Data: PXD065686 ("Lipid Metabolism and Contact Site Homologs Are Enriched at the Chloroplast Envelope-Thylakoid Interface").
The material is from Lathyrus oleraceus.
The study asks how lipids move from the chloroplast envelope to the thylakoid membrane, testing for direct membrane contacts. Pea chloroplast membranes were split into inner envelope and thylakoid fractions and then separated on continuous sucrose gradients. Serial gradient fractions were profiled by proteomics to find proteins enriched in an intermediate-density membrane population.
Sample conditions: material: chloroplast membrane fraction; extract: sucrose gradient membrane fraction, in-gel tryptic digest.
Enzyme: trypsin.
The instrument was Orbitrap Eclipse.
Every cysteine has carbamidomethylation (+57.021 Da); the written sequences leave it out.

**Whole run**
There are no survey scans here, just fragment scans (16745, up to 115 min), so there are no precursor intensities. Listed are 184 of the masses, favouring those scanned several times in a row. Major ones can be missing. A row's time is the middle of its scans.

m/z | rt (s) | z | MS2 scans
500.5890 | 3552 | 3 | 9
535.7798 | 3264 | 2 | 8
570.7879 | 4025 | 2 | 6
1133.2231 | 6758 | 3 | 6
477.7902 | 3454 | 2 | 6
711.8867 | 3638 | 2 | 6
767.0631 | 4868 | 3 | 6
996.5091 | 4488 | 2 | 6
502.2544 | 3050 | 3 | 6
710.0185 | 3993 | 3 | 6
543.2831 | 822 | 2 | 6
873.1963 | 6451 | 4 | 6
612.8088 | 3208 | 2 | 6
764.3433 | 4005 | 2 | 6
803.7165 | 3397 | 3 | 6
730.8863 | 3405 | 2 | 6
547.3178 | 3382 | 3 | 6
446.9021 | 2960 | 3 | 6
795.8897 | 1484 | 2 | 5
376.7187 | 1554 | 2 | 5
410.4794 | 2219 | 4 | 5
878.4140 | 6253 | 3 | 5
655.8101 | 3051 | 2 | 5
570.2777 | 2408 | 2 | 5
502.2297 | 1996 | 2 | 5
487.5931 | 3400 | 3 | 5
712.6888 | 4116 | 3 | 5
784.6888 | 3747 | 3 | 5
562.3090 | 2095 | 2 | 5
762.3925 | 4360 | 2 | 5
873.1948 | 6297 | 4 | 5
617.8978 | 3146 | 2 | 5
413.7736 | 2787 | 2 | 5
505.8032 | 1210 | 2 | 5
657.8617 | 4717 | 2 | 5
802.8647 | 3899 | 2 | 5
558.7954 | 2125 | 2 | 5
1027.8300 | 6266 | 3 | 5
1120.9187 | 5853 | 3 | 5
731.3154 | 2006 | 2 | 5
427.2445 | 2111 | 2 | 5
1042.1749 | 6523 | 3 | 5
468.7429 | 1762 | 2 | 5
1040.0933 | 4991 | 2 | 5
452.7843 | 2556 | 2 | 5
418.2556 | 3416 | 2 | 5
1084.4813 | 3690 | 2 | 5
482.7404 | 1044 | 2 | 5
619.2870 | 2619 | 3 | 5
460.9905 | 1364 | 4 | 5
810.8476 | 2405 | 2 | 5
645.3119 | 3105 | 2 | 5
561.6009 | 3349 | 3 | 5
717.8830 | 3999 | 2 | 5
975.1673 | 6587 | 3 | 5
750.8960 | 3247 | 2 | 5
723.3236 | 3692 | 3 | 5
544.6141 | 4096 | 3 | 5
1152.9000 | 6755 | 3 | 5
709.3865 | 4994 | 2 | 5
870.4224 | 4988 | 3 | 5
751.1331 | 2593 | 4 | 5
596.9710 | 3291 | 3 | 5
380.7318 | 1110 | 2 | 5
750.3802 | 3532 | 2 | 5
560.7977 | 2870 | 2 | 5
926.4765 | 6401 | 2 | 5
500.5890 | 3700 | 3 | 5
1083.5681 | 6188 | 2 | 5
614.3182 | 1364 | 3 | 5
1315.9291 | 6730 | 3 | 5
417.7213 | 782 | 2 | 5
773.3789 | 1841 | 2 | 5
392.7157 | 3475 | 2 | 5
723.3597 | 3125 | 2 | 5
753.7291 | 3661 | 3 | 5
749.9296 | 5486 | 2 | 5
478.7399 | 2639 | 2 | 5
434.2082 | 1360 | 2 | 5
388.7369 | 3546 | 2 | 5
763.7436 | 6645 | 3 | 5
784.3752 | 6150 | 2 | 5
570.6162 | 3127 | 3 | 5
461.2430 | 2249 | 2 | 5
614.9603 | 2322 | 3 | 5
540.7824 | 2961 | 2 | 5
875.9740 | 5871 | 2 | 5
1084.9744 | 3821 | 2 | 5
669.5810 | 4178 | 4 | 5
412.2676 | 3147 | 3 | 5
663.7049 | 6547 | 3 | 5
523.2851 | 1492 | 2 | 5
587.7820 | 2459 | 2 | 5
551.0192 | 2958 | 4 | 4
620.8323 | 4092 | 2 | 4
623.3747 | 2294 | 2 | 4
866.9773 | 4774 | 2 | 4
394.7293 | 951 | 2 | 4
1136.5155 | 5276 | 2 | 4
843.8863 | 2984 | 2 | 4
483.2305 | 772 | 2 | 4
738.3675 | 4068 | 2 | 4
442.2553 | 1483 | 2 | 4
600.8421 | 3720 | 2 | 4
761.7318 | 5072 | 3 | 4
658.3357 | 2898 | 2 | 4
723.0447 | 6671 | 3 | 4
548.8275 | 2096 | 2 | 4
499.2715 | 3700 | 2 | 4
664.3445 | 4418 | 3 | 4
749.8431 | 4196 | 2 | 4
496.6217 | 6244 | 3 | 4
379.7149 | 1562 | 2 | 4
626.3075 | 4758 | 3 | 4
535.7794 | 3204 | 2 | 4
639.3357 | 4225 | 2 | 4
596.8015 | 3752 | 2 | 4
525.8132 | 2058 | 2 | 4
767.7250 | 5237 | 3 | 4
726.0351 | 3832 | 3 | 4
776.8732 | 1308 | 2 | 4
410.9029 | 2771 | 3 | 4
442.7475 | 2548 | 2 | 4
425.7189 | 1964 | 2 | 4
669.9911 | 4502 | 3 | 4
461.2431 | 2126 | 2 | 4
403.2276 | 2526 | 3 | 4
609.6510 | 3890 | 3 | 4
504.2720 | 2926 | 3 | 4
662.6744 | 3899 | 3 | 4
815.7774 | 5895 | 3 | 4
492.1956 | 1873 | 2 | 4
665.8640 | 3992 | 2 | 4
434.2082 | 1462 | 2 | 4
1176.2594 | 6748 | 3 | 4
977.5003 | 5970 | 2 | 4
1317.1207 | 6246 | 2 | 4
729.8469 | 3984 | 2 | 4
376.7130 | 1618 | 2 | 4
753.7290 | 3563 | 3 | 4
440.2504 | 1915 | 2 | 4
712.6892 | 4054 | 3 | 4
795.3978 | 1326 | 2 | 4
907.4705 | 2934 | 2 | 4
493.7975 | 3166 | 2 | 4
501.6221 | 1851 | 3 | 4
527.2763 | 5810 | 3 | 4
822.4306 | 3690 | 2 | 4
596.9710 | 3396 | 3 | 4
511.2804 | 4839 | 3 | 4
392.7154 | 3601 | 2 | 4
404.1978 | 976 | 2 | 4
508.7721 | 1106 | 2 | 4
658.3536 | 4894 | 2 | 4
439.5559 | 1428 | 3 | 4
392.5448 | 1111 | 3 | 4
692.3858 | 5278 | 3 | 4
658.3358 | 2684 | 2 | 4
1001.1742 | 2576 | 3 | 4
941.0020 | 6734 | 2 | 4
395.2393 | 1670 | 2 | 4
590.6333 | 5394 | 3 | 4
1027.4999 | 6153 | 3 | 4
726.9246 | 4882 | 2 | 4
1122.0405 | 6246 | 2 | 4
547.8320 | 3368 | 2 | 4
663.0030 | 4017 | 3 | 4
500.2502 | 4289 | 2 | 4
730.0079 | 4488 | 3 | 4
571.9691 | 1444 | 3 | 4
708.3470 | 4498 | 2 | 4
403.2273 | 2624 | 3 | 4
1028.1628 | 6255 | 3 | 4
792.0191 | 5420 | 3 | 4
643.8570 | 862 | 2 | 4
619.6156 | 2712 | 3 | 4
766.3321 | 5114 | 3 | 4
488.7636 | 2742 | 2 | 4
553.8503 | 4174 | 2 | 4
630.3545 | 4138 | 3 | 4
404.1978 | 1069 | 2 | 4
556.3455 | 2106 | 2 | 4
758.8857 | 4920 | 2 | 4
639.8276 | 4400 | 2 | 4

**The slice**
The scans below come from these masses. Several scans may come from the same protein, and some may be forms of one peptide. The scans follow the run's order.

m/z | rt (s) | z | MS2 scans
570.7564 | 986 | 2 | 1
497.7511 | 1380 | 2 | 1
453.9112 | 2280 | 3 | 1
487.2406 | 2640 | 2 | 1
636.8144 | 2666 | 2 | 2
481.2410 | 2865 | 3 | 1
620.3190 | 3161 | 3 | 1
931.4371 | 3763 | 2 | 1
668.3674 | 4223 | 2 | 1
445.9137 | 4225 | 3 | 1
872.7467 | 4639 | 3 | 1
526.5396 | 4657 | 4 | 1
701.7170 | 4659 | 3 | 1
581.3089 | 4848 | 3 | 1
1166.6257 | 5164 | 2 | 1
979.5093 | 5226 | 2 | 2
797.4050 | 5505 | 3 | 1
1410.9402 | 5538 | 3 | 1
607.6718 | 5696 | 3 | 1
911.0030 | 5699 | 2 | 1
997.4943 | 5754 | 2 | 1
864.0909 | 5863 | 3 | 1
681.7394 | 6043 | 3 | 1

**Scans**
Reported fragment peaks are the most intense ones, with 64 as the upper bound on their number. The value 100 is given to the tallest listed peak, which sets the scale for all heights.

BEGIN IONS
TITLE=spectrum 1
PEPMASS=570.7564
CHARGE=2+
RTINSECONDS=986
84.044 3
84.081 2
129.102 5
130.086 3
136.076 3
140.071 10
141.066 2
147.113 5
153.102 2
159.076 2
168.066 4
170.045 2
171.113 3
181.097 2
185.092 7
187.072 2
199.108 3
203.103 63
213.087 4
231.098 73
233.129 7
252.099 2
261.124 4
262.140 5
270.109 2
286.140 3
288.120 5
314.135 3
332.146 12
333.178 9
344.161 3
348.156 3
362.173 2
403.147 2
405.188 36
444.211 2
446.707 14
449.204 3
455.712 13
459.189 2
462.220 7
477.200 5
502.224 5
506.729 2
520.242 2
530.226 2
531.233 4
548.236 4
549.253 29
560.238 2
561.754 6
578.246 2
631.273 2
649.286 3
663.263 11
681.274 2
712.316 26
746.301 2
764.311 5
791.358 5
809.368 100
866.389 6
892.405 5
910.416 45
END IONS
Putative peptide: TETPYSEADK
Certainty: 99%
From: AT1G65230-like protein (KIW84_033412, A0A9D4XWK2)
Annotated peaks: 84.044 (immonium E-H2O), 84.081 (immonium K-NH3), 129.102 (y1-H2O), 130.086 (y1-NH3), 136.076 (immonium Y), 147.113 (y1), 159.076 (int AD-CO), 171.113 (int TP-CO), 181.097 (int TP-H2O), 187.072 (int AD), 199.108 (int TP), 203.103 (a2), 213.087 (b2-H2O), 231.098 (b2), 233.129 (int PY-CO), 261.124 (int PY), 262.140 (y2), 270.109 (int SEA-H2O), 288.120 (int SEA), 314.135 (b3-H2O), 332.146 (b3), 333.178 (y3), 344.161 (int TPY-H2O), 348.156 (int PYS), 362.173 (int TPY), 403.147 (int SEAD), 405.188 (y7^2+), 444.211 (y4-H2O), 446.707 (y8-H2O^2+), 449.204 (int TPYS), 455.712 (y8^2+), 462.220 (y4), 477.200 (int PYSE), 548.236 (int PYSEA), 549.253 (y5), 561.754 (p-H2O^2+), 663.263 (int PYSEAD), 712.316 (y6), 791.358 (y7-H2O), 809.368 (y7), 892.405 (y8-H2O), 910.416 (y8)

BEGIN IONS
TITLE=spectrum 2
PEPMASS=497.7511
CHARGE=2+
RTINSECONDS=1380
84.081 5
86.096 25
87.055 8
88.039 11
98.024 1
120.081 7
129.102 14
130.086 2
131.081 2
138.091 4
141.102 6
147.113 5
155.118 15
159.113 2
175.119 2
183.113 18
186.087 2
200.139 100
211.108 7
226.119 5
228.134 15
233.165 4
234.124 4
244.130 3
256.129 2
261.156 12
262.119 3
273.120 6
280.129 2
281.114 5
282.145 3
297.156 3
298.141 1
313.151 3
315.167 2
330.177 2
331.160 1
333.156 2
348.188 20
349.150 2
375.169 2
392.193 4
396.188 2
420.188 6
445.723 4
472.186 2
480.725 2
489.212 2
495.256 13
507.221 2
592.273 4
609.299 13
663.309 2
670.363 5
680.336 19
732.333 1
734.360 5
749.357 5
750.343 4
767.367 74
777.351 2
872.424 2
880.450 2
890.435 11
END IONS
Putative peptide: NLSANFSNK
Certainty: 99%
From: AT1G65230-like protein (KIW84_033412, A0A9D4XWK2)
Annotated peaks: 84.081 (immonium K-NH3), 86.096 (immonium L/I), 87.055 (a1), 120.081 (immonium F), 129.102 (y1-H2O), 130.086 (y1-NH3), 147.113 (y1), 186.087 (int AN), 200.139 (a2), 211.108 (b2-NH3), 228.134 (b2), 234.124 (int NF-CO), 244.130 (y2-NH3), 261.156 (y2), 262.119 (int NF), 273.120 (int SAN), 297.156 (b3-H2O), 298.141 (b3-NH3), 315.167 (b3), 330.177 (y3-H2O), 331.160 (y3-NH3), 333.156 (int ANF), 348.188 (y3), 349.150 (int NFS), 420.188 (int SANF), 495.256 (y4), 592.273 (y5-NH3), 609.299 (y5), 663.309 (y6-NH3), 680.336 (y6), 749.357 (y7-H2O), 750.343 (y7-NH3), 767.367 (y7), 880.450 (y8)

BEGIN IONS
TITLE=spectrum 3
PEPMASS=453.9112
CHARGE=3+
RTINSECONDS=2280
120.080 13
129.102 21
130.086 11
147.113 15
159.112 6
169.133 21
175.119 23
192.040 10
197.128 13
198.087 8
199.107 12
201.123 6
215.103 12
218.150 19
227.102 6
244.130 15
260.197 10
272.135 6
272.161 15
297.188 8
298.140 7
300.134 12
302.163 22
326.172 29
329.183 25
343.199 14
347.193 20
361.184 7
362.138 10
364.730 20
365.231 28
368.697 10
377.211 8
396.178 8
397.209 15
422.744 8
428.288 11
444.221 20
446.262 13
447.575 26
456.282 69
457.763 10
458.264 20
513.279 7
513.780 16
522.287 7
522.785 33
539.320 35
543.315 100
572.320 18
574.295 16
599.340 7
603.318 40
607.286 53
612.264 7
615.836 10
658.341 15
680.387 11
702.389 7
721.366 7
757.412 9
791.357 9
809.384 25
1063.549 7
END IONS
Putative peptide: KDVIM[Oxidation]VDPVEAK
Certainty: 99%
From: Uncharacterized protein (KIW84_040359, A0A9D4X7B5)
Annotated peaks: 129.102 (y1-H2O), 130.086 (y1-NH3), 147.113 (y1), 169.133 (int PV-CO), 197.128 (int PV), 201.123 (y2-NH3), 215.103 (int DV), 218.150 (y2), 227.102 (b2-NH3), 244.130 (b2), 272.161 (y5^2+), 302.163 (b5^2+), 326.172 (b3-NH3), 329.183 (y3-H2O), 343.199 (b3), 347.193 (y3), 362.138 (int M[Oxidation]VD), 397.209 (int PVEA), 428.288 (a4), 446.262 (y4), 456.282 (b4), 539.320 (b5-CH4SO), 543.315 (y5), 603.318 (b5), 658.341 (y6), 702.389 (b6), 757.412 (y7)

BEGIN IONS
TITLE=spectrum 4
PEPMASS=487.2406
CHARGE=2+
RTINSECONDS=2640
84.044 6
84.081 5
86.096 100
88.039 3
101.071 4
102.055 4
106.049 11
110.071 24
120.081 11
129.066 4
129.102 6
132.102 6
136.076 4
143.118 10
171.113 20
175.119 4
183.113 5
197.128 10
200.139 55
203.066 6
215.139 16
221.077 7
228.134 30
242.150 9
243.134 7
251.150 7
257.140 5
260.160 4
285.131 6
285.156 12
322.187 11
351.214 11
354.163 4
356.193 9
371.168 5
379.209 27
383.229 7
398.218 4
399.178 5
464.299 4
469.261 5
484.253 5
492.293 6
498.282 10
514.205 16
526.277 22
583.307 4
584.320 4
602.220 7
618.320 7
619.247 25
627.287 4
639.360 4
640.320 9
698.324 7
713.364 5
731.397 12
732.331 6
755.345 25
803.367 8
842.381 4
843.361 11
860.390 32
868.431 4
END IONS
Putative peptide: LGAIHFNDS
Certainty: 99%
From: Uncharacterized protein (KIW84_053784, A0A9D5AH90)
Annotated peaks: 86.096 (immonium L/I), 88.039 (y1-H2O), 101.071 (int GA-CO), 106.049 (y1), 110.071 (immonium H), 120.081 (immonium F), 129.066 (int GA), 143.118 (a2), 171.113 (b2), 203.066 (y2-H2O), 221.077 (y2), 242.150 (b3), 251.150 (int IH), 322.187 (int AIH), 379.209 (int GAIH), 398.218 (int IHF), 399.178 (int HFN), 464.299 (a5), 492.293 (b5), 514.205 (int HFND), 602.220 (y5-NH3), 619.247 (y5), 639.360 (b6), 732.331 (y6), 803.367 (y7), 842.381 (y8-H2O), 843.361 (y8-NH3), 860.390 (y8), 868.431 (b8)

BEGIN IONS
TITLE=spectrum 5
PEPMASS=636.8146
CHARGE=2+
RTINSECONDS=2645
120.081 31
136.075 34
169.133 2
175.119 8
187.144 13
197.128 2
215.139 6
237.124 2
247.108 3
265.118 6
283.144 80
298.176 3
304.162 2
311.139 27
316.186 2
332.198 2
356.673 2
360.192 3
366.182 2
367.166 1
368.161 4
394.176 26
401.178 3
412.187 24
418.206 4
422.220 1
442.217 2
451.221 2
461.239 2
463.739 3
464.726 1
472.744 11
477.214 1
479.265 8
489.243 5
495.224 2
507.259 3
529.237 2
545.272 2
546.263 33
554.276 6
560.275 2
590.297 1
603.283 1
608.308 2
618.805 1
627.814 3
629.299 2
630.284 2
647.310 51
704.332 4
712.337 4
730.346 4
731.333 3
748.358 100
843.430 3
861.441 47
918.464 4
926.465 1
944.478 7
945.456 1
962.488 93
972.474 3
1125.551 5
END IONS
Putative peptide: FYTLTTGANER
Certainty: 99%
From: PsbP C-terminal domain-containing protein (KIW84_035609, A0A9D4Y203)
Annotated peaks: 120.081 (immonium F), 136.075 (immonium Y), 175.119 (y1), 187.144 (int TL-CO), 197.128 (int TL-H2O), 215.139 (int TL), 265.118 (y5-NH3^2+), 283.144 (a2), 298.176 (int TLT-H2O), 304.162 (y2), 311.139 (b2), 316.186 (int TLT), 394.176 (b3-H2O), 401.178 (y3-NH3), 412.187 (b3), 418.206 (y3), 422.220 (y8-H2O^2+), 472.744 (y9-H2O^2+), 489.243 (y4), 507.259 (b4-H2O), 529.237 (y5-NH3), 546.263 (y5), 554.276 (y10-H2O^2+), 608.308 (b5-H2O), 627.814 (p-H2O^2+), 629.299 (y6-H2O), 630.284 (y6-NH3), 647.310 (y6), 730.346 (y7-H2O), 731.333 (y7-NH3), 748.358 (y7), 843.430 (y8-H2O), 861.441 (y8), 944.478 (y9-H2O), 945.456 (y9-NH3), 962.488 (y9), 1125.551 (y10)

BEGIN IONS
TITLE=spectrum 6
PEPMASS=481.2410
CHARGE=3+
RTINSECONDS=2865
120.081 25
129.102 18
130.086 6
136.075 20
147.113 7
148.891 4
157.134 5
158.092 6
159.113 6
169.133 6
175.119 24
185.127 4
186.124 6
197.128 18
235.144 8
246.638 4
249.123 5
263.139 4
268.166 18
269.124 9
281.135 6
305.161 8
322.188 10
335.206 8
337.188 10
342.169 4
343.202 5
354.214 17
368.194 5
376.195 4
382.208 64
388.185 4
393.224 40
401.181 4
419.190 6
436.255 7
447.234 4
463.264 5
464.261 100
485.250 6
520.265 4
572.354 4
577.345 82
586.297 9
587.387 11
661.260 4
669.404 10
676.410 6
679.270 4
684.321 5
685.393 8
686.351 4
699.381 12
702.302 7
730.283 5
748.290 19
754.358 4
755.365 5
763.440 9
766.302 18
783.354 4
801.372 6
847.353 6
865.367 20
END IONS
Putative peptide: GKSDM[Oxidation]GSSVLAAFR
Certainty: 98%
From: Uncharacterized protein (KIW84_053784, A0A9D5AH90)
Annotated peaks: 120.081 (immonium F), 157.134 (int LA-CO), 158.092 (y1-NH3), 175.119 (y1), 185.127 (int LA), 186.124 (b2), 305.161 (y2-NH3), 322.188 (y2), 376.195 (y3-NH3), 388.185 (b4), 393.224 (y3), 447.234 (y4-NH3), 464.261 (y4), 577.345 (y5), 661.260 (b7-H2O), 676.410 (y6), 679.270 (b7), 702.302 (b8-CH4SO), 748.290 (b8-H2O), 763.440 (y7), 766.302 (b8), 801.372 (b9-CH4SO), 847.353 (b9-H2O), 865.367 (b9)

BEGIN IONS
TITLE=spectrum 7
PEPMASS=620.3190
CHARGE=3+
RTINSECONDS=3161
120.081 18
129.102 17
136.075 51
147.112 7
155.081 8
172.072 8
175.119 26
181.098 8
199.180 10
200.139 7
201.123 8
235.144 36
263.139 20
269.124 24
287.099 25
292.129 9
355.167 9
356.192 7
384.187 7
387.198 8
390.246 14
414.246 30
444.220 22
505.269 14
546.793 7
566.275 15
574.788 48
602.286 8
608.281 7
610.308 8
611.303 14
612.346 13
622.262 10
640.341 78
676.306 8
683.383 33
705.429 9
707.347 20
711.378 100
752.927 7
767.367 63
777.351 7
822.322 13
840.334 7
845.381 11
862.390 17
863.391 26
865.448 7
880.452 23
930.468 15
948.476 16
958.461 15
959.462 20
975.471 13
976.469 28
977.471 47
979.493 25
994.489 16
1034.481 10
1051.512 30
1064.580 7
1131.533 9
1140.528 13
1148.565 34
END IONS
Putative peptide: RSGLPEAPGNLFDDSKR
Certainty: 99%
From: Uncharacterized protein (KIW84_053784, A0A9D5AH90)
Annotated peaks: 120.081 (immonium F), 155.081 (int PG), 172.072 (int GN), 175.119 (y1), 269.124 (int PGN), 356.192 (b7^2+), 384.187 (y6^2+), 390.246 (y3), 414.246 (b4), 505.269 (y4), 546.793 (b11^2+), 566.275 (y10-NH3^2+), 574.788 (y10^2+), 602.286 (y5-H2O), 610.308 (y11^2+), 612.346 (a6), 640.341 (b6), 683.383 (a7), 711.378 (b7), 767.367 (y6), 865.448 (b9), 880.452 (y7), 977.471 (y8-NH3), 979.493 (b10), 994.489 (y8), 1034.481 (y9-NH3), 1051.512 (y9), 1131.533 (y10-NH3), 1148.565 (y10)

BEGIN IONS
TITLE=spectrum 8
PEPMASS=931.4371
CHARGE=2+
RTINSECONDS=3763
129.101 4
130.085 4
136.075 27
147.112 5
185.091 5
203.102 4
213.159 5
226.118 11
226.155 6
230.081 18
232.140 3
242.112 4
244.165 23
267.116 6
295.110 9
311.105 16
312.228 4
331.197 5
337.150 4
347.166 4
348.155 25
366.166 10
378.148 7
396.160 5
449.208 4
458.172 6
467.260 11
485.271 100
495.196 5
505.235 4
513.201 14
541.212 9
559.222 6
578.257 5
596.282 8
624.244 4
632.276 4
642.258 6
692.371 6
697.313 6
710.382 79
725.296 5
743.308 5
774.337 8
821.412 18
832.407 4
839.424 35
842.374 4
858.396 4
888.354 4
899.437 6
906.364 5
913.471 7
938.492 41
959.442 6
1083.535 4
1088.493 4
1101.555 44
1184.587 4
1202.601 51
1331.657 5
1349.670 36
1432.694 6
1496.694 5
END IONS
Putative peptide: TTYM[Oxidation]FTYVEPQPGSPK
Certainty: 99%
From: Lycopene beta-cyclase (KIW84_043374, A0A9D4XF07)
Annotated peaks: 129.101 (y1-H2O), 130.085 (y1-NH3), 136.075 (immonium Y), 147.112 (y1), 185.091 (b2-H2O), 203.102 (b2), 226.118 (int PQ), 226.155 (y2-H2O), 242.112 (int PGS), 244.165 (y2), 267.116 (int M[Oxidation]F-CO), 295.110 (int M[Oxidation]F), 311.105 (int YM[Oxidation]), 331.197 (y3), 348.155 (b3-H2O), 366.166 (b3), 378.148 (int M[Oxidation]FT-H2O), 396.160 (int M[Oxidation]FT), 458.172 (int YM[Oxidation]F), 467.260 (y5-H2O), 485.271 (y5), 513.201 (b4), 559.222 (int TYM[Oxidation]F), 642.258 (b5-H2O), 692.371 (y7-H2O), 697.313 (b6-CH4SO), 710.382 (y7), 743.308 (b6-H2O), 821.412 (y8-H2O), 839.424 (y8), 899.437 (p-CH4SO^2+), 906.364 (b7-H2O), 938.492 (y9), 959.442 (b8-CH4SO), 1083.535 (y10-H2O), 1088.493 (b9-CH4SO), 1101.555 (y10), 1184.587 (y11-H2O), 1202.601 (y11), 1331.657 (y12-H2O), 1349.670 (y12), 1496.694 (y13)

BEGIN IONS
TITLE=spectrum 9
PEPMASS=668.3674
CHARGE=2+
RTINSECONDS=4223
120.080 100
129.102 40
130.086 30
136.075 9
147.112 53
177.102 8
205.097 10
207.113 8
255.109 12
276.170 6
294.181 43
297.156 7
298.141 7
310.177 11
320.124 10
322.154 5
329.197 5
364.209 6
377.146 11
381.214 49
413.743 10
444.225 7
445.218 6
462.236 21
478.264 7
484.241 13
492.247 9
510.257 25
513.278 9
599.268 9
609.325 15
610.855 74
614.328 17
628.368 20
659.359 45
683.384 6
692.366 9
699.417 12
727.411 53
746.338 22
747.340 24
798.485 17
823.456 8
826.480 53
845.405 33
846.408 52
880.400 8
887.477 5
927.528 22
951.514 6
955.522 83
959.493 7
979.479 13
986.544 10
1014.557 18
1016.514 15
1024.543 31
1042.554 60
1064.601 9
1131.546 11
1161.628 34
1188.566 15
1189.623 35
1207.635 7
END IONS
Putative peptide: DRLQTIVESFK
Certainty: 99%
From: PsbP C-terminal domain-containing protein (KIW84_035609, A0A9D4Y203)
Annotated peaks: 120.080 (immonium F), 129.102 (y1-H2O), 130.086 (y1-NH3), 147.112 (y1), 255.109 (b2-NH3), 276.170 (y2-H2O), 294.181 (y2), 364.209 (b6^2+), 381.214 (y3), 413.743 (b7^2+), 478.264 (b8^2+), 492.247 (y4-H2O), 510.257 (y4), 513.278 (b4), 609.325 (y5), 610.855 (y10^2+), 614.328 (b5), 659.359 (p-H2O^2+), 699.417 (a6), 727.411 (b6), 798.485 (a7), 823.456 (y7), 826.480 (b7), 927.528 (a8), 951.514 (y8), 955.522 (b8), 1014.557 (a9), 1024.543 (b9-H2O), 1042.554 (b9), 1064.601 (y9), 1161.628 (a10), 1189.623 (b10)
Probably co-isolated: FGDGIVFDSSYK, 2+, precursor 667.82. Ions: 205.097 (b2), 310.177 (y2), 320.124 (b3), 377.146 (b4), 484.241 (y4), 599.268 (y5), 746.338 (y6), 845.405 (y7)

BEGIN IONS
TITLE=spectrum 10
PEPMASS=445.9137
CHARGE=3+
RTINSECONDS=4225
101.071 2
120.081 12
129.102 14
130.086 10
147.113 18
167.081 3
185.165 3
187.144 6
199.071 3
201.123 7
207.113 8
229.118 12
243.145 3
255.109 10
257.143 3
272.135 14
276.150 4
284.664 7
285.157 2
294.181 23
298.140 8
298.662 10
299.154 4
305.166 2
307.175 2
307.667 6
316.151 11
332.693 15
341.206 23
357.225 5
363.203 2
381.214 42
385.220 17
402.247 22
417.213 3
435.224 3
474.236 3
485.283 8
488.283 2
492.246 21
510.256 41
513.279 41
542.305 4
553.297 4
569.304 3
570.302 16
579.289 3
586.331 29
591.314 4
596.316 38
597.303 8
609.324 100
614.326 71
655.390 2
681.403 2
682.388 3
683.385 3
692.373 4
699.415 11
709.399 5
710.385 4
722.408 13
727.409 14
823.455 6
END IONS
Same neutral mass as scan 9, in a different charge state and at about the same time. The peaks in common include scan 9's b5, b6, y1, y2, y3, y4, y5 and y7.
Putative peptide: DRLQTIVESFK
Certainty: 99%
From: PsbP C-terminal domain-containing protein (KIW84_035609, A0A9D4Y203)
Annotated peaks: 101.071 (immonium Q), 120.081 (immonium F), 129.102 (y1-H2O), 130.086 (y1-NH3), 147.113 (y1), 201.123 (int VE-CO), 229.118 (int VE), 255.109 (b2-NH3), 257.143 (b4^2+), 272.135 (b2), 294.181 (y2), 298.140 (int VES-H2O), 298.662 (b5-H2O^2+), 299.154 (b5-NH3^2+), 305.166 (y5^2+), 307.667 (b5^2+), 316.151 (int VES), 357.225 (a3), 363.203 (y3-H2O), 381.214 (y3), 385.220 (b3), 485.283 (a4), 492.246 (y4-H2O), 510.256 (y4), 513.279 (b4), 586.331 (a5), 591.314 (y5-H2O), 596.316 (b5-H2O), 597.303 (b5-NH3), 609.324 (y5), 614.326 (b5), 699.415 (a6), 709.399 (b6-H2O), 710.385 (b6-NH3), 722.408 (y6), 727.409 (b6), 823.455 (y7)

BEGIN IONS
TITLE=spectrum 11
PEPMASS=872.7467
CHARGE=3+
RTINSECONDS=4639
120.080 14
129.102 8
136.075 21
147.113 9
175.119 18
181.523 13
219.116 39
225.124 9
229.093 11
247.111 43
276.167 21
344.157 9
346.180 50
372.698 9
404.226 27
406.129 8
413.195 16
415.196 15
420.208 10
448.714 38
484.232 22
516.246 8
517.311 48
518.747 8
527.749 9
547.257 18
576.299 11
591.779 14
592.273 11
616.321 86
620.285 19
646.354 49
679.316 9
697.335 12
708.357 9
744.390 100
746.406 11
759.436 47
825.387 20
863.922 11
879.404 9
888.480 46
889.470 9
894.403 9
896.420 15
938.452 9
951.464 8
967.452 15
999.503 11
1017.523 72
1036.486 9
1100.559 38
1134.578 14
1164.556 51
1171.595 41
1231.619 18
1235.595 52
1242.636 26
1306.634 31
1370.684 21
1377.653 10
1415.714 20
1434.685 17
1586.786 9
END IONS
Putative peptide: M[Oxidation]VVSTYQAASGAGAAAM[Oxidation]EELELQTR
Certainty: 99%
From: aspartate-semialdehyde dehydrogenase (KIW84_070154, A0A9D4VFF3)
Annotated peaks: 136.075 (immonium Y), 175.119 (y1), 219.116 (a2), 247.111 (b2), 276.167 (y2), 346.180 (b3), 404.226 (y3), 406.129 (int M[Oxidation]EE), 516.246 (b5-H2O), 517.311 (y4), 646.354 (y5), 679.316 (b6-H2O), 759.436 (y6), 825.387 (b7), 888.480 (y7), 896.420 (b8), 951.464 (y19-H2O^2+), 967.452 (b9), 999.503 (y8-H2O), 1017.523 (y8), 1036.486 (b10-H2O), 1100.559 (y9-CH4SO), 1164.556 (y9), 1171.595 (y10-CH4SO), 1235.595 (y10), 1242.636 (y11-CH4SO), 1306.634 (y11), 1434.685 (y13)

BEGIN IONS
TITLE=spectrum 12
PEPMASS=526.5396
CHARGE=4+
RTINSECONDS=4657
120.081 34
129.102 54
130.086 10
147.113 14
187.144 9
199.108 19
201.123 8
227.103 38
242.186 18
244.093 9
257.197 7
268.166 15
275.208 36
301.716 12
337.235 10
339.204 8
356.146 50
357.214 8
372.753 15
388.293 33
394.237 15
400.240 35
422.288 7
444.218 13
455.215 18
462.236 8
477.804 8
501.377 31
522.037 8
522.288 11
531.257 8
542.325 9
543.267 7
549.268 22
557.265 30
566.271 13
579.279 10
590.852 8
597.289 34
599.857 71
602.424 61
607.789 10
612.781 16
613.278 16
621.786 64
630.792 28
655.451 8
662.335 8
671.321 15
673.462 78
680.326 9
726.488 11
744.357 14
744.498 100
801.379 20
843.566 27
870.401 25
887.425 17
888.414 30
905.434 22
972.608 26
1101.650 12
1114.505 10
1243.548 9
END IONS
Putative peptide: QDIKEFGSPEEVAATLIKK
Certainty: 99%
From: PsbP C-terminal domain-containing protein (KIW84_035609, A0A9D4Y203)
Annotated peaks: 120.081 (immonium F), 129.102 (y1-H2O), 130.086 (y1-NH3), 147.113 (y1), 199.108 (int PE-CO), 227.103 (int PE), 242.186 (int IK), 244.093 (b2), 257.197 (y2-H2O), 275.208 (y2), 301.716 (y5^2+), 337.235 (y6^2+), 356.146 (int PEE), 357.214 (int DIK), 372.753 (y7^2+), 388.293 (y3), 400.240 (y11^3+), 422.288 (y8^2+), 444.218 (b8-H2O^2+), 455.215 (int PEEV), 462.236 (int KEFG), 477.804 (y9-H2O^2+), 501.377 (y4), 522.037 (p-H2O^4+), 522.288 (p-NH3^4+), 542.325 (y10-H2O^2+), 557.265 (b10-H2O^2+), 566.271 (b10^2+), 590.852 (y11-H2O^2+), 597.289 (b5-NH3), 599.857 (y11^2+), 602.424 (y5), 621.786 (b11-H2O^2+), 630.792 (b11^2+), 655.451 (y6-H2O), 671.321 (b12-H2O^2+), 673.462 (y6), 680.326 (b12^2+), 726.488 (y7-H2O), 744.357 (b6-NH3), 744.498 (y7), 801.379 (b7-NH3), 843.566 (y8), 887.425 (b8-H2O), 888.414 (b8-NH3), 905.434 (b8), 972.608 (y9), 1101.650 (y10), 1114.505 (b10-NH3), 1243.548 (b11-NH3)

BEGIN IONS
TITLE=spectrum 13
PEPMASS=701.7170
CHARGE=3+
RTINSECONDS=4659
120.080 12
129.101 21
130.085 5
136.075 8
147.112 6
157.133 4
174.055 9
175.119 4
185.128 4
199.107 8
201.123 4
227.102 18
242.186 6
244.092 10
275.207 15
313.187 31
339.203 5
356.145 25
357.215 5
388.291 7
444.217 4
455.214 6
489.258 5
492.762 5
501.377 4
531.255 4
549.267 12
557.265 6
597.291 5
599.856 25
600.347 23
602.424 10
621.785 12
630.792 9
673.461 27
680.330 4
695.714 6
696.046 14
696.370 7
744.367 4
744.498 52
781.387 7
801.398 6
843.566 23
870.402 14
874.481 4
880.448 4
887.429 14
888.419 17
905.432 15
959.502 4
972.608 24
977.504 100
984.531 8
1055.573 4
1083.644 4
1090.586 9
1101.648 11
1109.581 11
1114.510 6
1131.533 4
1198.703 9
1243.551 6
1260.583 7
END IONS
Same neutral mass as scan 12, at another charge and at about the same time. Recurring here: that scan's y4, y5, y6, y7, y8, y9, y10 and y11^2+.
Putative peptide: QDIKEFGSPEEVAATLIKK
Certainty: 99%
From: PsbP C-terminal domain-containing protein (KIW84_035609, A0A9D4Y203)
Annotated peaks: 120.080 (immonium F), 129.101 (y1-H2O), 130.085 (y1-NH3), 147.112 (y1), 199.107 (int PE-CO), 227.102 (int PE), 242.186 (int IK), 244.092 (b2), 275.207 (y2), 356.145 (int PEE), 357.215 (int DIK), 388.291 (y3), 444.217 (b8-H2O^2+), 455.214 (int PEEV), 501.377 (y4), 557.265 (b10-H2O^2+), 597.291 (b5-NH3), 599.856 (y11^2+), 602.424 (y5), 621.785 (b11-H2O^2+), 630.792 (b11^2+), 673.461 (y6), 680.330 (b12^2+), 695.714 (p-H2O^3+), 696.046 (p-NH3^3+), 744.498 (y7), 843.566 (y8), 887.429 (b8-H2O), 888.419 (b8-NH3), 905.432 (b8), 972.608 (y9), 1083.644 (y10-H2O), 1101.648 (y10), 1114.510 (b10-NH3), 1131.533 (b10), 1198.703 (y11), 1243.551 (b11-NH3), 1260.583 (b11)

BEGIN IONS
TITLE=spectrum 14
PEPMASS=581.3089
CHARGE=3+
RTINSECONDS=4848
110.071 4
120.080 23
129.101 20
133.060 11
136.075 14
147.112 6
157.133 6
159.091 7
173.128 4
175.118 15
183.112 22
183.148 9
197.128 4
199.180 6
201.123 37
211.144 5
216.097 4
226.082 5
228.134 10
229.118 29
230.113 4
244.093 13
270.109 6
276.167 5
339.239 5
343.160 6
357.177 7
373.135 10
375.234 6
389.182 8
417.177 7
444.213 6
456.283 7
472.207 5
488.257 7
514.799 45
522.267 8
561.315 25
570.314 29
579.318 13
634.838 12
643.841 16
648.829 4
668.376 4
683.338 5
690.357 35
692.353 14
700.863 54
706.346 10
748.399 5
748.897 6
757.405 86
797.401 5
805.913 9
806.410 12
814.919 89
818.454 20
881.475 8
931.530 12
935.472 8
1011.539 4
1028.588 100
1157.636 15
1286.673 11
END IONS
Putative peptide: LDLNEEPLKEWVTR
Certainty: 99%
From: Uncharacterized protein (KIW84_061472, A0A9D4W2K5)
Annotated peaks: 159.091 (immonium W), 175.118 (y1), 183.148 (int PL-CO), 201.123 (a2), 211.144 (int PL), 216.097 (int NE-CO), 226.082 (int NE-H2O), 228.134 (int LN), 229.118 (b2), 244.093 (int NE), 276.167 (y2), 339.239 (int PLK), 343.160 (int DLN), 357.177 (int LNE), 373.135 (int NEE), 375.234 (y3), 472.207 (int DLNE), 514.799 (y8^2+), 561.315 (y4), 570.314 (y9-H2O^2+), 579.318 (y9^2+), 634.838 (y10-H2O^2+), 643.841 (y10^2+), 690.357 (y5), 692.353 (y11-NH3^2+), 700.863 (y11^2+), 748.399 (y12-H2O^2+), 748.897 (y12-NH3^2+), 757.405 (y12^2+), 805.913 (y13-H2O^2+), 806.410 (y13-NH3^2+), 814.919 (y13^2+), 818.454 (y6), 931.530 (y7), 1028.588 (y8), 1157.636 (y9), 1286.673 (y10)

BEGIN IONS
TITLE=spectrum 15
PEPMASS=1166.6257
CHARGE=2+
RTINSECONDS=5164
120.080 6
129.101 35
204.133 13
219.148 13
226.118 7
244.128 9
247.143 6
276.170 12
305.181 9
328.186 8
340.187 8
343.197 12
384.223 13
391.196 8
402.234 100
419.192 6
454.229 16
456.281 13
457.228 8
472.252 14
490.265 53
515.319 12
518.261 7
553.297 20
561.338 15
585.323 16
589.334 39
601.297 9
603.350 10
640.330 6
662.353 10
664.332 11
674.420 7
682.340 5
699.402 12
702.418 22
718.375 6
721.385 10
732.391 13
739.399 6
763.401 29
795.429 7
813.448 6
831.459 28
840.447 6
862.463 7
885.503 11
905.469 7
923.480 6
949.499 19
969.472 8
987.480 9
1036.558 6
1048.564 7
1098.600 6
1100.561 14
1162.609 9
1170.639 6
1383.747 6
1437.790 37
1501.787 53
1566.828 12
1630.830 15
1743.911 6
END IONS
Putative peptide: VFKDVIEPLENVSVTM[Oxidation]IPTGK
Certainty: 99%
From: PsbP C-terminal domain-containing protein (KIW84_035609, A0A9D4Y203)
Annotated peaks: 120.080 (immonium F), 129.101 (y1-H2O), 204.133 (y2), 219.148 (a2), 244.128 (int KD), 247.143 (b2), 276.170 (int FK), 305.181 (y3), 328.186 (int DVI), 340.187 (int IEP), 343.197 (int KDV), 384.223 (y4-H2O), 391.196 (int FKD), 402.234 (y4), 454.229 (int PLEN), 456.281 (int KDVI), 457.228 (int DVIE), 472.252 (b4-H2O), 490.265 (b4), 515.319 (y5), 553.297 (int PLENV), 561.338 (a5), 589.334 (b5), 640.330 (int PLENVS), 662.353 (y6), 674.420 (a6), 699.402 (y7-CH4SO), 702.418 (b6), 763.401 (y7), 813.448 (b7-H2O), 831.459 (b7), 862.463 (y8), 885.503 (y9-CH4SO), 949.499 (y9), 1048.564 (y10), 1162.609 (y11), 1170.639 (b10), 1383.747 (b12), 1437.790 (y14-CH4SO), 1501.787 (y14), 1566.828 (y15-CH4SO), 1630.830 (y15), 1743.911 (y16)

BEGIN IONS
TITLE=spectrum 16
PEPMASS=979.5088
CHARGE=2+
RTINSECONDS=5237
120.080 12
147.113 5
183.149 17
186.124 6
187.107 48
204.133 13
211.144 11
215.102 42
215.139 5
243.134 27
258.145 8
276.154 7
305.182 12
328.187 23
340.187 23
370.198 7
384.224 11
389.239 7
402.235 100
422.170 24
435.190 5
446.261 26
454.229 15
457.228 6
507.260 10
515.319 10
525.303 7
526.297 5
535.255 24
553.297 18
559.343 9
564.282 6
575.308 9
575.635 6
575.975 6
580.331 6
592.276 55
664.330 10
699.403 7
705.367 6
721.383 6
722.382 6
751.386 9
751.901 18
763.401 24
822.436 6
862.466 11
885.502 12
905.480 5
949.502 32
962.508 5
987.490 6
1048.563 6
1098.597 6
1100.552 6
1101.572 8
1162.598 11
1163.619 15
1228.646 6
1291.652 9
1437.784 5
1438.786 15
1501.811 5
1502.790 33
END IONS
Relative to scan 15, this peptide measures about 374.23 Da lighter. Recurring here: that scan's y2, y3, y4, y5, y7, y8, y9 and y10. Shifted by that mass: scan 15's b5 to 215.102 (b2 here), b6 to 328.187 (b3 here), b7 to 457.228 (b4 here).
Putative peptide: DVIEPLENVSVTM[Oxidation]IPTGK
Certainty: 99%
From: PsbP C-terminal domain-containing protein (KIW84_035609, A0A9D4Y203)
Annotated peaks: 147.113 (y1), 183.149 (int PL-CO), 186.124 (y2-H2O), 187.107 (a2), 204.133 (y2), 211.144 (int PL), 215.102 (b2), 215.139 (int IE-CO), 243.134 (int IE), 305.182 (y3), 328.187 (b3), 340.187 (int IEP), 384.224 (y4-H2O), 402.235 (y4), 435.190 (int SVTM[Oxidation]), 454.229 (int PLEN), 457.228 (b4), 515.319 (y5), 553.297 (int PLENV), 699.403 (y7-CH4SO), 763.401 (y7), 862.466 (y8), 885.502 (y9-CH4SO), 949.502 (y9), 1048.563 (y10), 1291.652 (y12), 1437.784 (y14-CH4SO)

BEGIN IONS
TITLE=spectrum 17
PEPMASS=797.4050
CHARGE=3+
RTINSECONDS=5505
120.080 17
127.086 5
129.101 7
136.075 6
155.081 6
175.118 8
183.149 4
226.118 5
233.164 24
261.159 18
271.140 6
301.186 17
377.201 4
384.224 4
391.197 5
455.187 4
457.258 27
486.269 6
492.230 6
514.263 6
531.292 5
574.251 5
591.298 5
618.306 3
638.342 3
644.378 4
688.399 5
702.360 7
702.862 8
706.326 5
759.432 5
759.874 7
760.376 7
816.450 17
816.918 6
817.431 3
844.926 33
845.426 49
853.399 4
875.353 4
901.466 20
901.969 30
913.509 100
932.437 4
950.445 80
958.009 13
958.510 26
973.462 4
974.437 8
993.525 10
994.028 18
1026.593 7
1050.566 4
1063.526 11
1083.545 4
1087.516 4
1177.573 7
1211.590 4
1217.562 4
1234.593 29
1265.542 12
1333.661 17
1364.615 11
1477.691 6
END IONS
Putative peptide: DKFPGANDFGSEVIPGATELGLR
Certainty: 90%
From: Glucose-1-phosphate adenylyltransferase (KIW84_053106, A0A9D5AFT4)
Annotated peaks: 120.080 (immonium F), 175.118 (y1), 226.118 (b2-H2O), 391.197 (b3), 455.187 (int PGAND), 457.258 (y9^2+), 688.399 (y6), 759.432 (y7), 816.450 (y8), 913.509 (y9), 974.437 (b9-H2O), 1026.593 (y10), 1265.542 (b12), 1364.615 (b13), 1477.691 (b14)

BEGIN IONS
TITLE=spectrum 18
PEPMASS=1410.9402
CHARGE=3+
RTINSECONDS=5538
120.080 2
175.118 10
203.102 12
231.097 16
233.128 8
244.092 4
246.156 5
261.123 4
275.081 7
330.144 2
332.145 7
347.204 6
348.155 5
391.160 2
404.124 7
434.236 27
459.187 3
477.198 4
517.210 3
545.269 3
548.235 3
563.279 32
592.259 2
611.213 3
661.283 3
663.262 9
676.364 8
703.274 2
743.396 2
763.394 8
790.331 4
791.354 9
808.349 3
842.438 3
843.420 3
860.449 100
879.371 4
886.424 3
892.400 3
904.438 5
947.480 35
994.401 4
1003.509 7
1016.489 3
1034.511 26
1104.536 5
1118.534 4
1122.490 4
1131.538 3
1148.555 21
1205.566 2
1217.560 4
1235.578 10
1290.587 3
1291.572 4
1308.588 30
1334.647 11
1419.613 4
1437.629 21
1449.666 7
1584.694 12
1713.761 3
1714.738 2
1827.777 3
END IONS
Putative peptide: TETPYSEADKIVDSM[Oxidation]NFGELCNEFECNSSPSIESTAR
Certainty: 99%
From: AT1G65230-like protein (KIW84_033412, A0A9D4XWK2)
Annotated peaks: 120.080 (immonium F), 175.118 (y1), 203.102 (a2), 231.097 (b2), 233.128 (int PY-CO), 244.092 (int NE), 246.156 (y2), 261.123 (int PY), 275.081 (int CN), 330.144 (int PYS-H2O), 332.145 (b3), 347.204 (y3), 348.155 (int PYS), 391.160 (int NEF), 404.124 (int CNE), 434.236 (y4), 477.198 (int PYSE), 517.210 (int ELCN), 545.269 (y5-H2O), 548.235 (int PYSEA), 563.279 (y5), 592.259 (b5), 661.283 (b6-H2O), 663.262 (int PYSEAD), 676.364 (y6), 763.394 (y7), 790.331 (b7-H2O), 842.438 (y8-H2O), 843.420 (y8-NH3), 860.449 (y8), 879.371 (b8), 947.480 (y9), 994.401 (b9), 1034.511 (y10), 1122.490 (b10), 1131.538 (y11-NH3), 1148.555 (y11), 1217.560 (b11-H2O), 1235.578 (b11), 1308.588 (y12), 1334.647 (b12), 1419.613 (y13-H2O), 1437.629 (y13), 1449.666 (b13), 1584.694 (y14), 1827.777 (y16)

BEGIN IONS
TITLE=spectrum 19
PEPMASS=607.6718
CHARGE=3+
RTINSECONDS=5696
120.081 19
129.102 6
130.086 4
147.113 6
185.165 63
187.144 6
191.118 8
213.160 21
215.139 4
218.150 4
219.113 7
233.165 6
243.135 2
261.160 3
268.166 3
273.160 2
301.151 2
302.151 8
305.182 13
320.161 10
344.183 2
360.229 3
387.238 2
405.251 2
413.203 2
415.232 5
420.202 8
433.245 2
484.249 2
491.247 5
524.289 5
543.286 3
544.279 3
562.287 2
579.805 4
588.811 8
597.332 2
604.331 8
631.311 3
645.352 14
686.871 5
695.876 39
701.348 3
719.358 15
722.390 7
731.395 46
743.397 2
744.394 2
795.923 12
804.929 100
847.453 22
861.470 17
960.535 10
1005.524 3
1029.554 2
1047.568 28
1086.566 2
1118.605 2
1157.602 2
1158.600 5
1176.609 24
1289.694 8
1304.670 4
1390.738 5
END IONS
Putative peptide: VLFATLESIKDLADSAK
Certainty: 99%
From: AT1G65230-like protein (KIW84_033412, A0A9D4XWK2)
Annotated peaks: 120.081 (immonium F), 129.102 (y1-H2O), 130.086 (y1-NH3), 147.113 (y1), 185.165 (a2), 187.144 (int TL-CO), 191.118 (int FA-CO), 213.160 (b2), 215.139 (int TL), 218.150 (y2), 219.113 (int FA), 233.165 (int LF-CO), 243.135 (int LE), 261.160 (int LF), 302.151 (int FAT-H2O), 305.182 (y3), 320.161 (int FAT), 344.183 (int TLE), 360.229 (b3), 433.245 (int LFAT), 491.247 (y5), 524.289 (y10^2+), 579.805 (y11-H2O^2+), 588.811 (y11^2+), 604.331 (y6), 645.352 (y12^2+), 686.871 (y13-H2O^2+), 695.876 (y13^2+), 701.348 (y7-H2O), 719.358 (y7), 722.390 (y14-H2O^2+), 731.395 (y14^2+), 795.923 (y15-H2O^2+), 804.929 (y15^2+), 847.453 (y8), 861.470 (b8), 960.535 (y9), 1029.554 (y10-H2O), 1047.568 (y10), 1158.600 (y11-H2O), 1176.609 (y11), 1289.694 (y12), 1390.738 (y13)

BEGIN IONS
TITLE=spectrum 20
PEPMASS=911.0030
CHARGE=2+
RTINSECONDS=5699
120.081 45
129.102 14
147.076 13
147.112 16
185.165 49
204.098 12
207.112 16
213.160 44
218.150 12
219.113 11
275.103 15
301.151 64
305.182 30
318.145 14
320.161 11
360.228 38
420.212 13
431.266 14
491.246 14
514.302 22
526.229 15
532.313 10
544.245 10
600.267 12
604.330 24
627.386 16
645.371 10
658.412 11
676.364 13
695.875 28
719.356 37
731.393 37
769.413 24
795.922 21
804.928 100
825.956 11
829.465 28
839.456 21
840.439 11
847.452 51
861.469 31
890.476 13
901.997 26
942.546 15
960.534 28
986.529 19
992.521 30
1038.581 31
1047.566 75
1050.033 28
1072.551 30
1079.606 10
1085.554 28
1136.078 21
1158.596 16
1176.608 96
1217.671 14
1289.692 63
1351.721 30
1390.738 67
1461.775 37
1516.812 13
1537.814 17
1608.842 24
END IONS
Same neutral mass as scan 19, at another charge and at about the same time. Recurring here: scan 19's y9, y10, y11, y12, y13, y13^2+, y14^2+ and y15^2+.
Putative peptide: VLFATLESIKDLADSAK
Certainty: 99%
From: AT1G65230-like protein (KIW84_033412, A0A9D4XWK2)
Annotated peaks: 120.081 (immonium F), 129.102 (y1-H2O), 147.112 (y1), 185.165 (a2), 213.160 (b2), 218.150 (y2), 219.113 (int FA), 305.182 (y3), 320.161 (int FAT), 360.228 (b3), 420.212 (y4), 431.266 (b4), 491.246 (y5), 514.302 (b5-H2O), 532.313 (b5), 604.330 (y6), 627.386 (b6-H2O), 695.875 (y13^2+), 719.356 (y7), 731.393 (y14^2+), 795.922 (y15-H2O^2+), 804.928 (y15^2+), 847.452 (y8), 861.469 (b8), 901.997 (p-H2O^2+), 960.534 (y9), 1047.566 (y10), 1158.596 (y11-H2O), 1176.608 (y11), 1217.671 (b11), 1289.692 (y12), 1390.738 (y13), 1461.775 (y14), 1516.812 (b14), 1608.842 (y15)

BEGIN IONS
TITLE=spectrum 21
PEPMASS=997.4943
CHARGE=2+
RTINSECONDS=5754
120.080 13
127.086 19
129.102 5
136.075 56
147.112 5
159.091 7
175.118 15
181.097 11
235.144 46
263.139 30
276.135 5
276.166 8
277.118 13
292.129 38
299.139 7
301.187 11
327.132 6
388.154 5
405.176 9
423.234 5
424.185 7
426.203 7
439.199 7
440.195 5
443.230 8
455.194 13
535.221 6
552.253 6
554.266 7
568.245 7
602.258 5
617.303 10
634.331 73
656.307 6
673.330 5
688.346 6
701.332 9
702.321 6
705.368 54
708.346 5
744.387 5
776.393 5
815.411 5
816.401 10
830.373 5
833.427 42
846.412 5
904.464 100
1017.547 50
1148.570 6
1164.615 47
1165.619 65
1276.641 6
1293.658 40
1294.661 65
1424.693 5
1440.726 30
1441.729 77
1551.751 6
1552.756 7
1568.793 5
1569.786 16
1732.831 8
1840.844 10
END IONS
Putative peptide: VYYQFEFIAQAPNFTR
Certainty: 99%
From: PsbP C-terminal domain-containing protein (KIW84_035609, A0A9D4Y203)
Annotated peaks: 120.080 (immonium F), 136.075 (immonium Y), 175.118 (y1), 235.144 (a2), 263.139 (b2), 276.135 (int QF), 276.166 (y2), 277.118 (int FE), 292.129 (int YQ), 299.139 (int YY-CO), 327.132 (int YY), 405.176 (int QFE), 423.234 (y3), 424.185 (int FEF), 426.203 (b3), 439.199 (int YQF), 455.194 (int YYQ), 554.266 (b4), 602.258 (int YYQF), 617.303 (y5-NH3), 634.331 (y5), 673.330 (a5), 688.346 (y6-NH3), 701.332 (b5), 705.368 (y6), 815.411 (y7-H2O), 816.401 (y7-NH3), 830.373 (b6), 833.427 (y7), 904.464 (y8), 1017.547 (y9), 1164.615 (y10), 1165.619 (y10 iso1), 1276.641 (y11-NH3), 1293.658 (y11), 1440.726 (y12), 1551.751 (y13-NH3), 1552.756 (y13-NH3 iso1), 1568.793 (y13)

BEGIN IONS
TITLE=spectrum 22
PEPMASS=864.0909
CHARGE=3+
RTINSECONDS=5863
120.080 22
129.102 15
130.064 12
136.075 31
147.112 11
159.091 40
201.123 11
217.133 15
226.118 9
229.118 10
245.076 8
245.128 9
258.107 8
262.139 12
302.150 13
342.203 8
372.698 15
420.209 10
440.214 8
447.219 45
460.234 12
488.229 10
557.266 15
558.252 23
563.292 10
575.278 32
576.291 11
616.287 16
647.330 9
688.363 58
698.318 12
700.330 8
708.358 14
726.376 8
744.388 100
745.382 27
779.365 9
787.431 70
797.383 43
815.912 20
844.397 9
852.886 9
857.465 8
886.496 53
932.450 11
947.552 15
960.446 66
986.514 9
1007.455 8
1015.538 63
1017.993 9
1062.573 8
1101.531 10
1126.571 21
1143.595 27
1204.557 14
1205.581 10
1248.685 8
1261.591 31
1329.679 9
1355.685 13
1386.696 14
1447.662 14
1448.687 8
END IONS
Putative peptide: KDGYSFVYPFGWQEVVIQGQDK
Certainty: 99%
From: PsbP C-terminal domain-containing protein (KIW84_035609, A0A9D4Y203)
Annotated peaks: 120.080 (immonium F), 129.102 (y1-H2O), 136.075 (immonium Y), 147.112 (y1), 159.091 (immonium W), 201.123 (int EV-CO), 217.133 (int PF-CO), 226.118 (b2-H2O), 229.118 (int EV), 245.128 (int PF), 258.107 (int QE), 262.139 (y2), 302.150 (int PFG), 447.219 (y4), 488.229 (int PFGW), 557.266 (y5-H2O), 558.252 (y5-NH3), 563.292 (y10-H2O^2+), 575.278 (y5), 616.287 (int PFGWQ), 688.363 (y6), 698.318 (b6), 779.365 (b7-H2O), 787.431 (y7), 797.383 (b7), 815.912 (y14^2+), 852.886 (b14^2+), 886.496 (y8), 932.450 (a8), 960.446 (b8), 1015.538 (y9), 1126.571 (y10-NH3), 1143.595 (y10), 1204.557 (b10), 1261.591 (b11), 1329.679 (y11), 1386.696 (y12), 1447.662 (b12)

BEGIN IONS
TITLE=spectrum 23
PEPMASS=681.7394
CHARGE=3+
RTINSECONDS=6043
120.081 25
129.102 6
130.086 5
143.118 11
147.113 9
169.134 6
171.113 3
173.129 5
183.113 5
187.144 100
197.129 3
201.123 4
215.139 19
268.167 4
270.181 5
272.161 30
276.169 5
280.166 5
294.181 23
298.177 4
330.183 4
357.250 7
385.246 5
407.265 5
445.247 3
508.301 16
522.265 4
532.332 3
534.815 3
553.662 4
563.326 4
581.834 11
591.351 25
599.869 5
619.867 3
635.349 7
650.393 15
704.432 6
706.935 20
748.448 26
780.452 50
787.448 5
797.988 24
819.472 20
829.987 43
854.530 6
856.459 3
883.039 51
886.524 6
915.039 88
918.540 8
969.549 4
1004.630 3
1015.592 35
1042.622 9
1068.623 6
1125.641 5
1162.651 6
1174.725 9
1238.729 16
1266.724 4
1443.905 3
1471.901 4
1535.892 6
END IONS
Putative peptide: TLGLVM[Oxidation]LTRPQILPSIFK
Certainty: 99%
From: Lycopene beta-cyclase (KIW84_043374, A0A9D4XF07)
Annotated peaks: 120.081 (immonium F), 129.102 (y1-H2O), 130.086 (y1-NH3), 143.118 (int LG-CO), 147.113 (y1), 171.113 (int LG), 173.129 (int SI-CO), 183.113 (int SI-H2O), 187.144 (a2), 197.129 (b2-H2O), 201.123 (int SI), 215.139 (b2), 270.181 (int GLV), 272.161 (b3), 276.169 (y2-H2O), 280.166 (int LPS-H2O), 294.181 (y2), 298.177 (int LPS), 357.250 (a4), 385.246 (b4), 407.265 (y3), 445.247 (int PSIF), 591.351 (y5), 599.869 (y10^2+), 650.393 (y11^2+), 704.432 (y6), 706.935 (y12^2+), 780.452 (y13^2+), 797.988 (y14-CH4SO^2+), 829.987 (y14^2+), 854.530 (y15-CH4SO^2+), 883.039 (y16-CH4SO^2+), 886.524 (y15^2+), 915.039 (y16^2+), 1042.622 (y9)

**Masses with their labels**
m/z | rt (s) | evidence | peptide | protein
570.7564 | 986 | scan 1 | TETPYSEADK | AT1G65230-like protein (A0A9D4XWK2)
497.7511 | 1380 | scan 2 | NLSANFSNK | AT1G65230-like protein (A0A9D4XWK2)
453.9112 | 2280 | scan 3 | KDVIM[Oxidation]VDPVEAK | Uncharacterized protein (A0A9D4X7B5)
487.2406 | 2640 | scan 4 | LGAIHFNDS | Uncharacterized protein (A0A9D5AH90)
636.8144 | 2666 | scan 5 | FYTLTTGANER | PsbP C-terminal domain-containing protein (A0A9D4Y203)
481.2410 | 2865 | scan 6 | GKSDM[Oxidation]GSSVLAAFR | Uncharacterized protein (A0A9D5AH90)
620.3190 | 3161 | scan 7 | RSGLPEAPGNLFDDSKR | Uncharacterized protein (A0A9D5AH90)
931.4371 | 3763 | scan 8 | TTYM[Oxidation]FTYVEPQPGSPK | Lycopene beta-cyclase (A0A9D4XF07)
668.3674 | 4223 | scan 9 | DRLQTIVESFK | PsbP C-terminal domain-containing protein (A0A9D4Y203)
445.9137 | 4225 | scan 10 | DRLQTIVESFK | PsbP C-terminal domain-containing protein (A0A9D4Y203)
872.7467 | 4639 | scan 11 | M[Oxidation]VVSTYQAASGAGAAAM[Oxidation]EELELQTR | aspartate-semialdehyde dehydrogenase (A0A9D4VFF3)
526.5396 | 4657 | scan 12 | QDIKEFGSPEEVAATLIKK | PsbP C-terminal domain-containing protein (A0A9D4Y203)
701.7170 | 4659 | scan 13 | QDIKEFGSPEEVAATLIKK | PsbP C-terminal domain-containing protein (A0A9D4Y203)
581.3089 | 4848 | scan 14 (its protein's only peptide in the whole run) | LDLNEEPLKEWVTR | Uncharacterized protein (A0A9D4W2K5) (rests on one peptide)
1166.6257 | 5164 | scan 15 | VFKDVIEPLENVSVTM[Oxidation]IPTGK | PsbP C-terminal domain-containing protein (A0A9D4Y203)
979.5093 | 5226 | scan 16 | DVIEPLENVSVTM[Oxidation]IPTGK | PsbP C-terminal domain-containing protein (A0A9D4Y203)
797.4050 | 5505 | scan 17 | DKFPGANDFGSEVIPGATELGLR | Glucose-1-phosphate adenylyltransferase (A0A9D5AFT4)
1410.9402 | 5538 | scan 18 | TETPYSEADKIVDSM[Oxidation]NFGELCNEFECNSSPSIESTAR | AT1G65230-like protein (A0A9D4XWK2)
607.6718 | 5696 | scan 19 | VLFATLESIKDLADSAK | AT1G65230-like protein (A0A9D4XWK2)
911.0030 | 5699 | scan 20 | VLFATLESIKDLADSAK | AT1G65230-like protein (A0A9D4XWK2)
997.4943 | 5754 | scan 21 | VYYQFEFIAQAPNFTR | PsbP C-terminal domain-containing protein (A0A9D4Y203)
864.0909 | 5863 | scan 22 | KDGYSFVYPFGWQEVVIQGQDK | PsbP C-terminal domain-containing protein (A0A9D4Y203)
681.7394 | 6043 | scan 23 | TLGLVM[Oxidation]LTRPQILPSIFK | Lycopene beta-cyclase (A0A9D4XF07)

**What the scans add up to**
- Scans 1, 2, 18, 19 and 20: 4 peptides of AT1G65230-like protein (KIW84_033412, A0A9D4XWK2). These scans cover residues 97-133 and 262-287 of its 336 residues.
- Scans 4, 6 and 7: 3 peptides of Uncharacterized protein (KIW84_053784, A0A9D5AH90). These scans cover residues 144-157, 167-183 and 224-232 of its 232 residues.
- Scans 5, 9, 10, 12, 13, 15, 16, 21 and 22: 7 peptides of PsbP C-terminal domain-containing protein (KIW84_035609, A0A9D4Y203). These scans cover residues 96-157, 180-195, 208-218 and 225-235 of its 239 residues.
- Scans 8 and 23: 2 peptides of Lycopene beta-cyclase (KIW84_043374, A0A9D4XF07). These scans cover residues 333-348 and 511-528 of its 591 residues.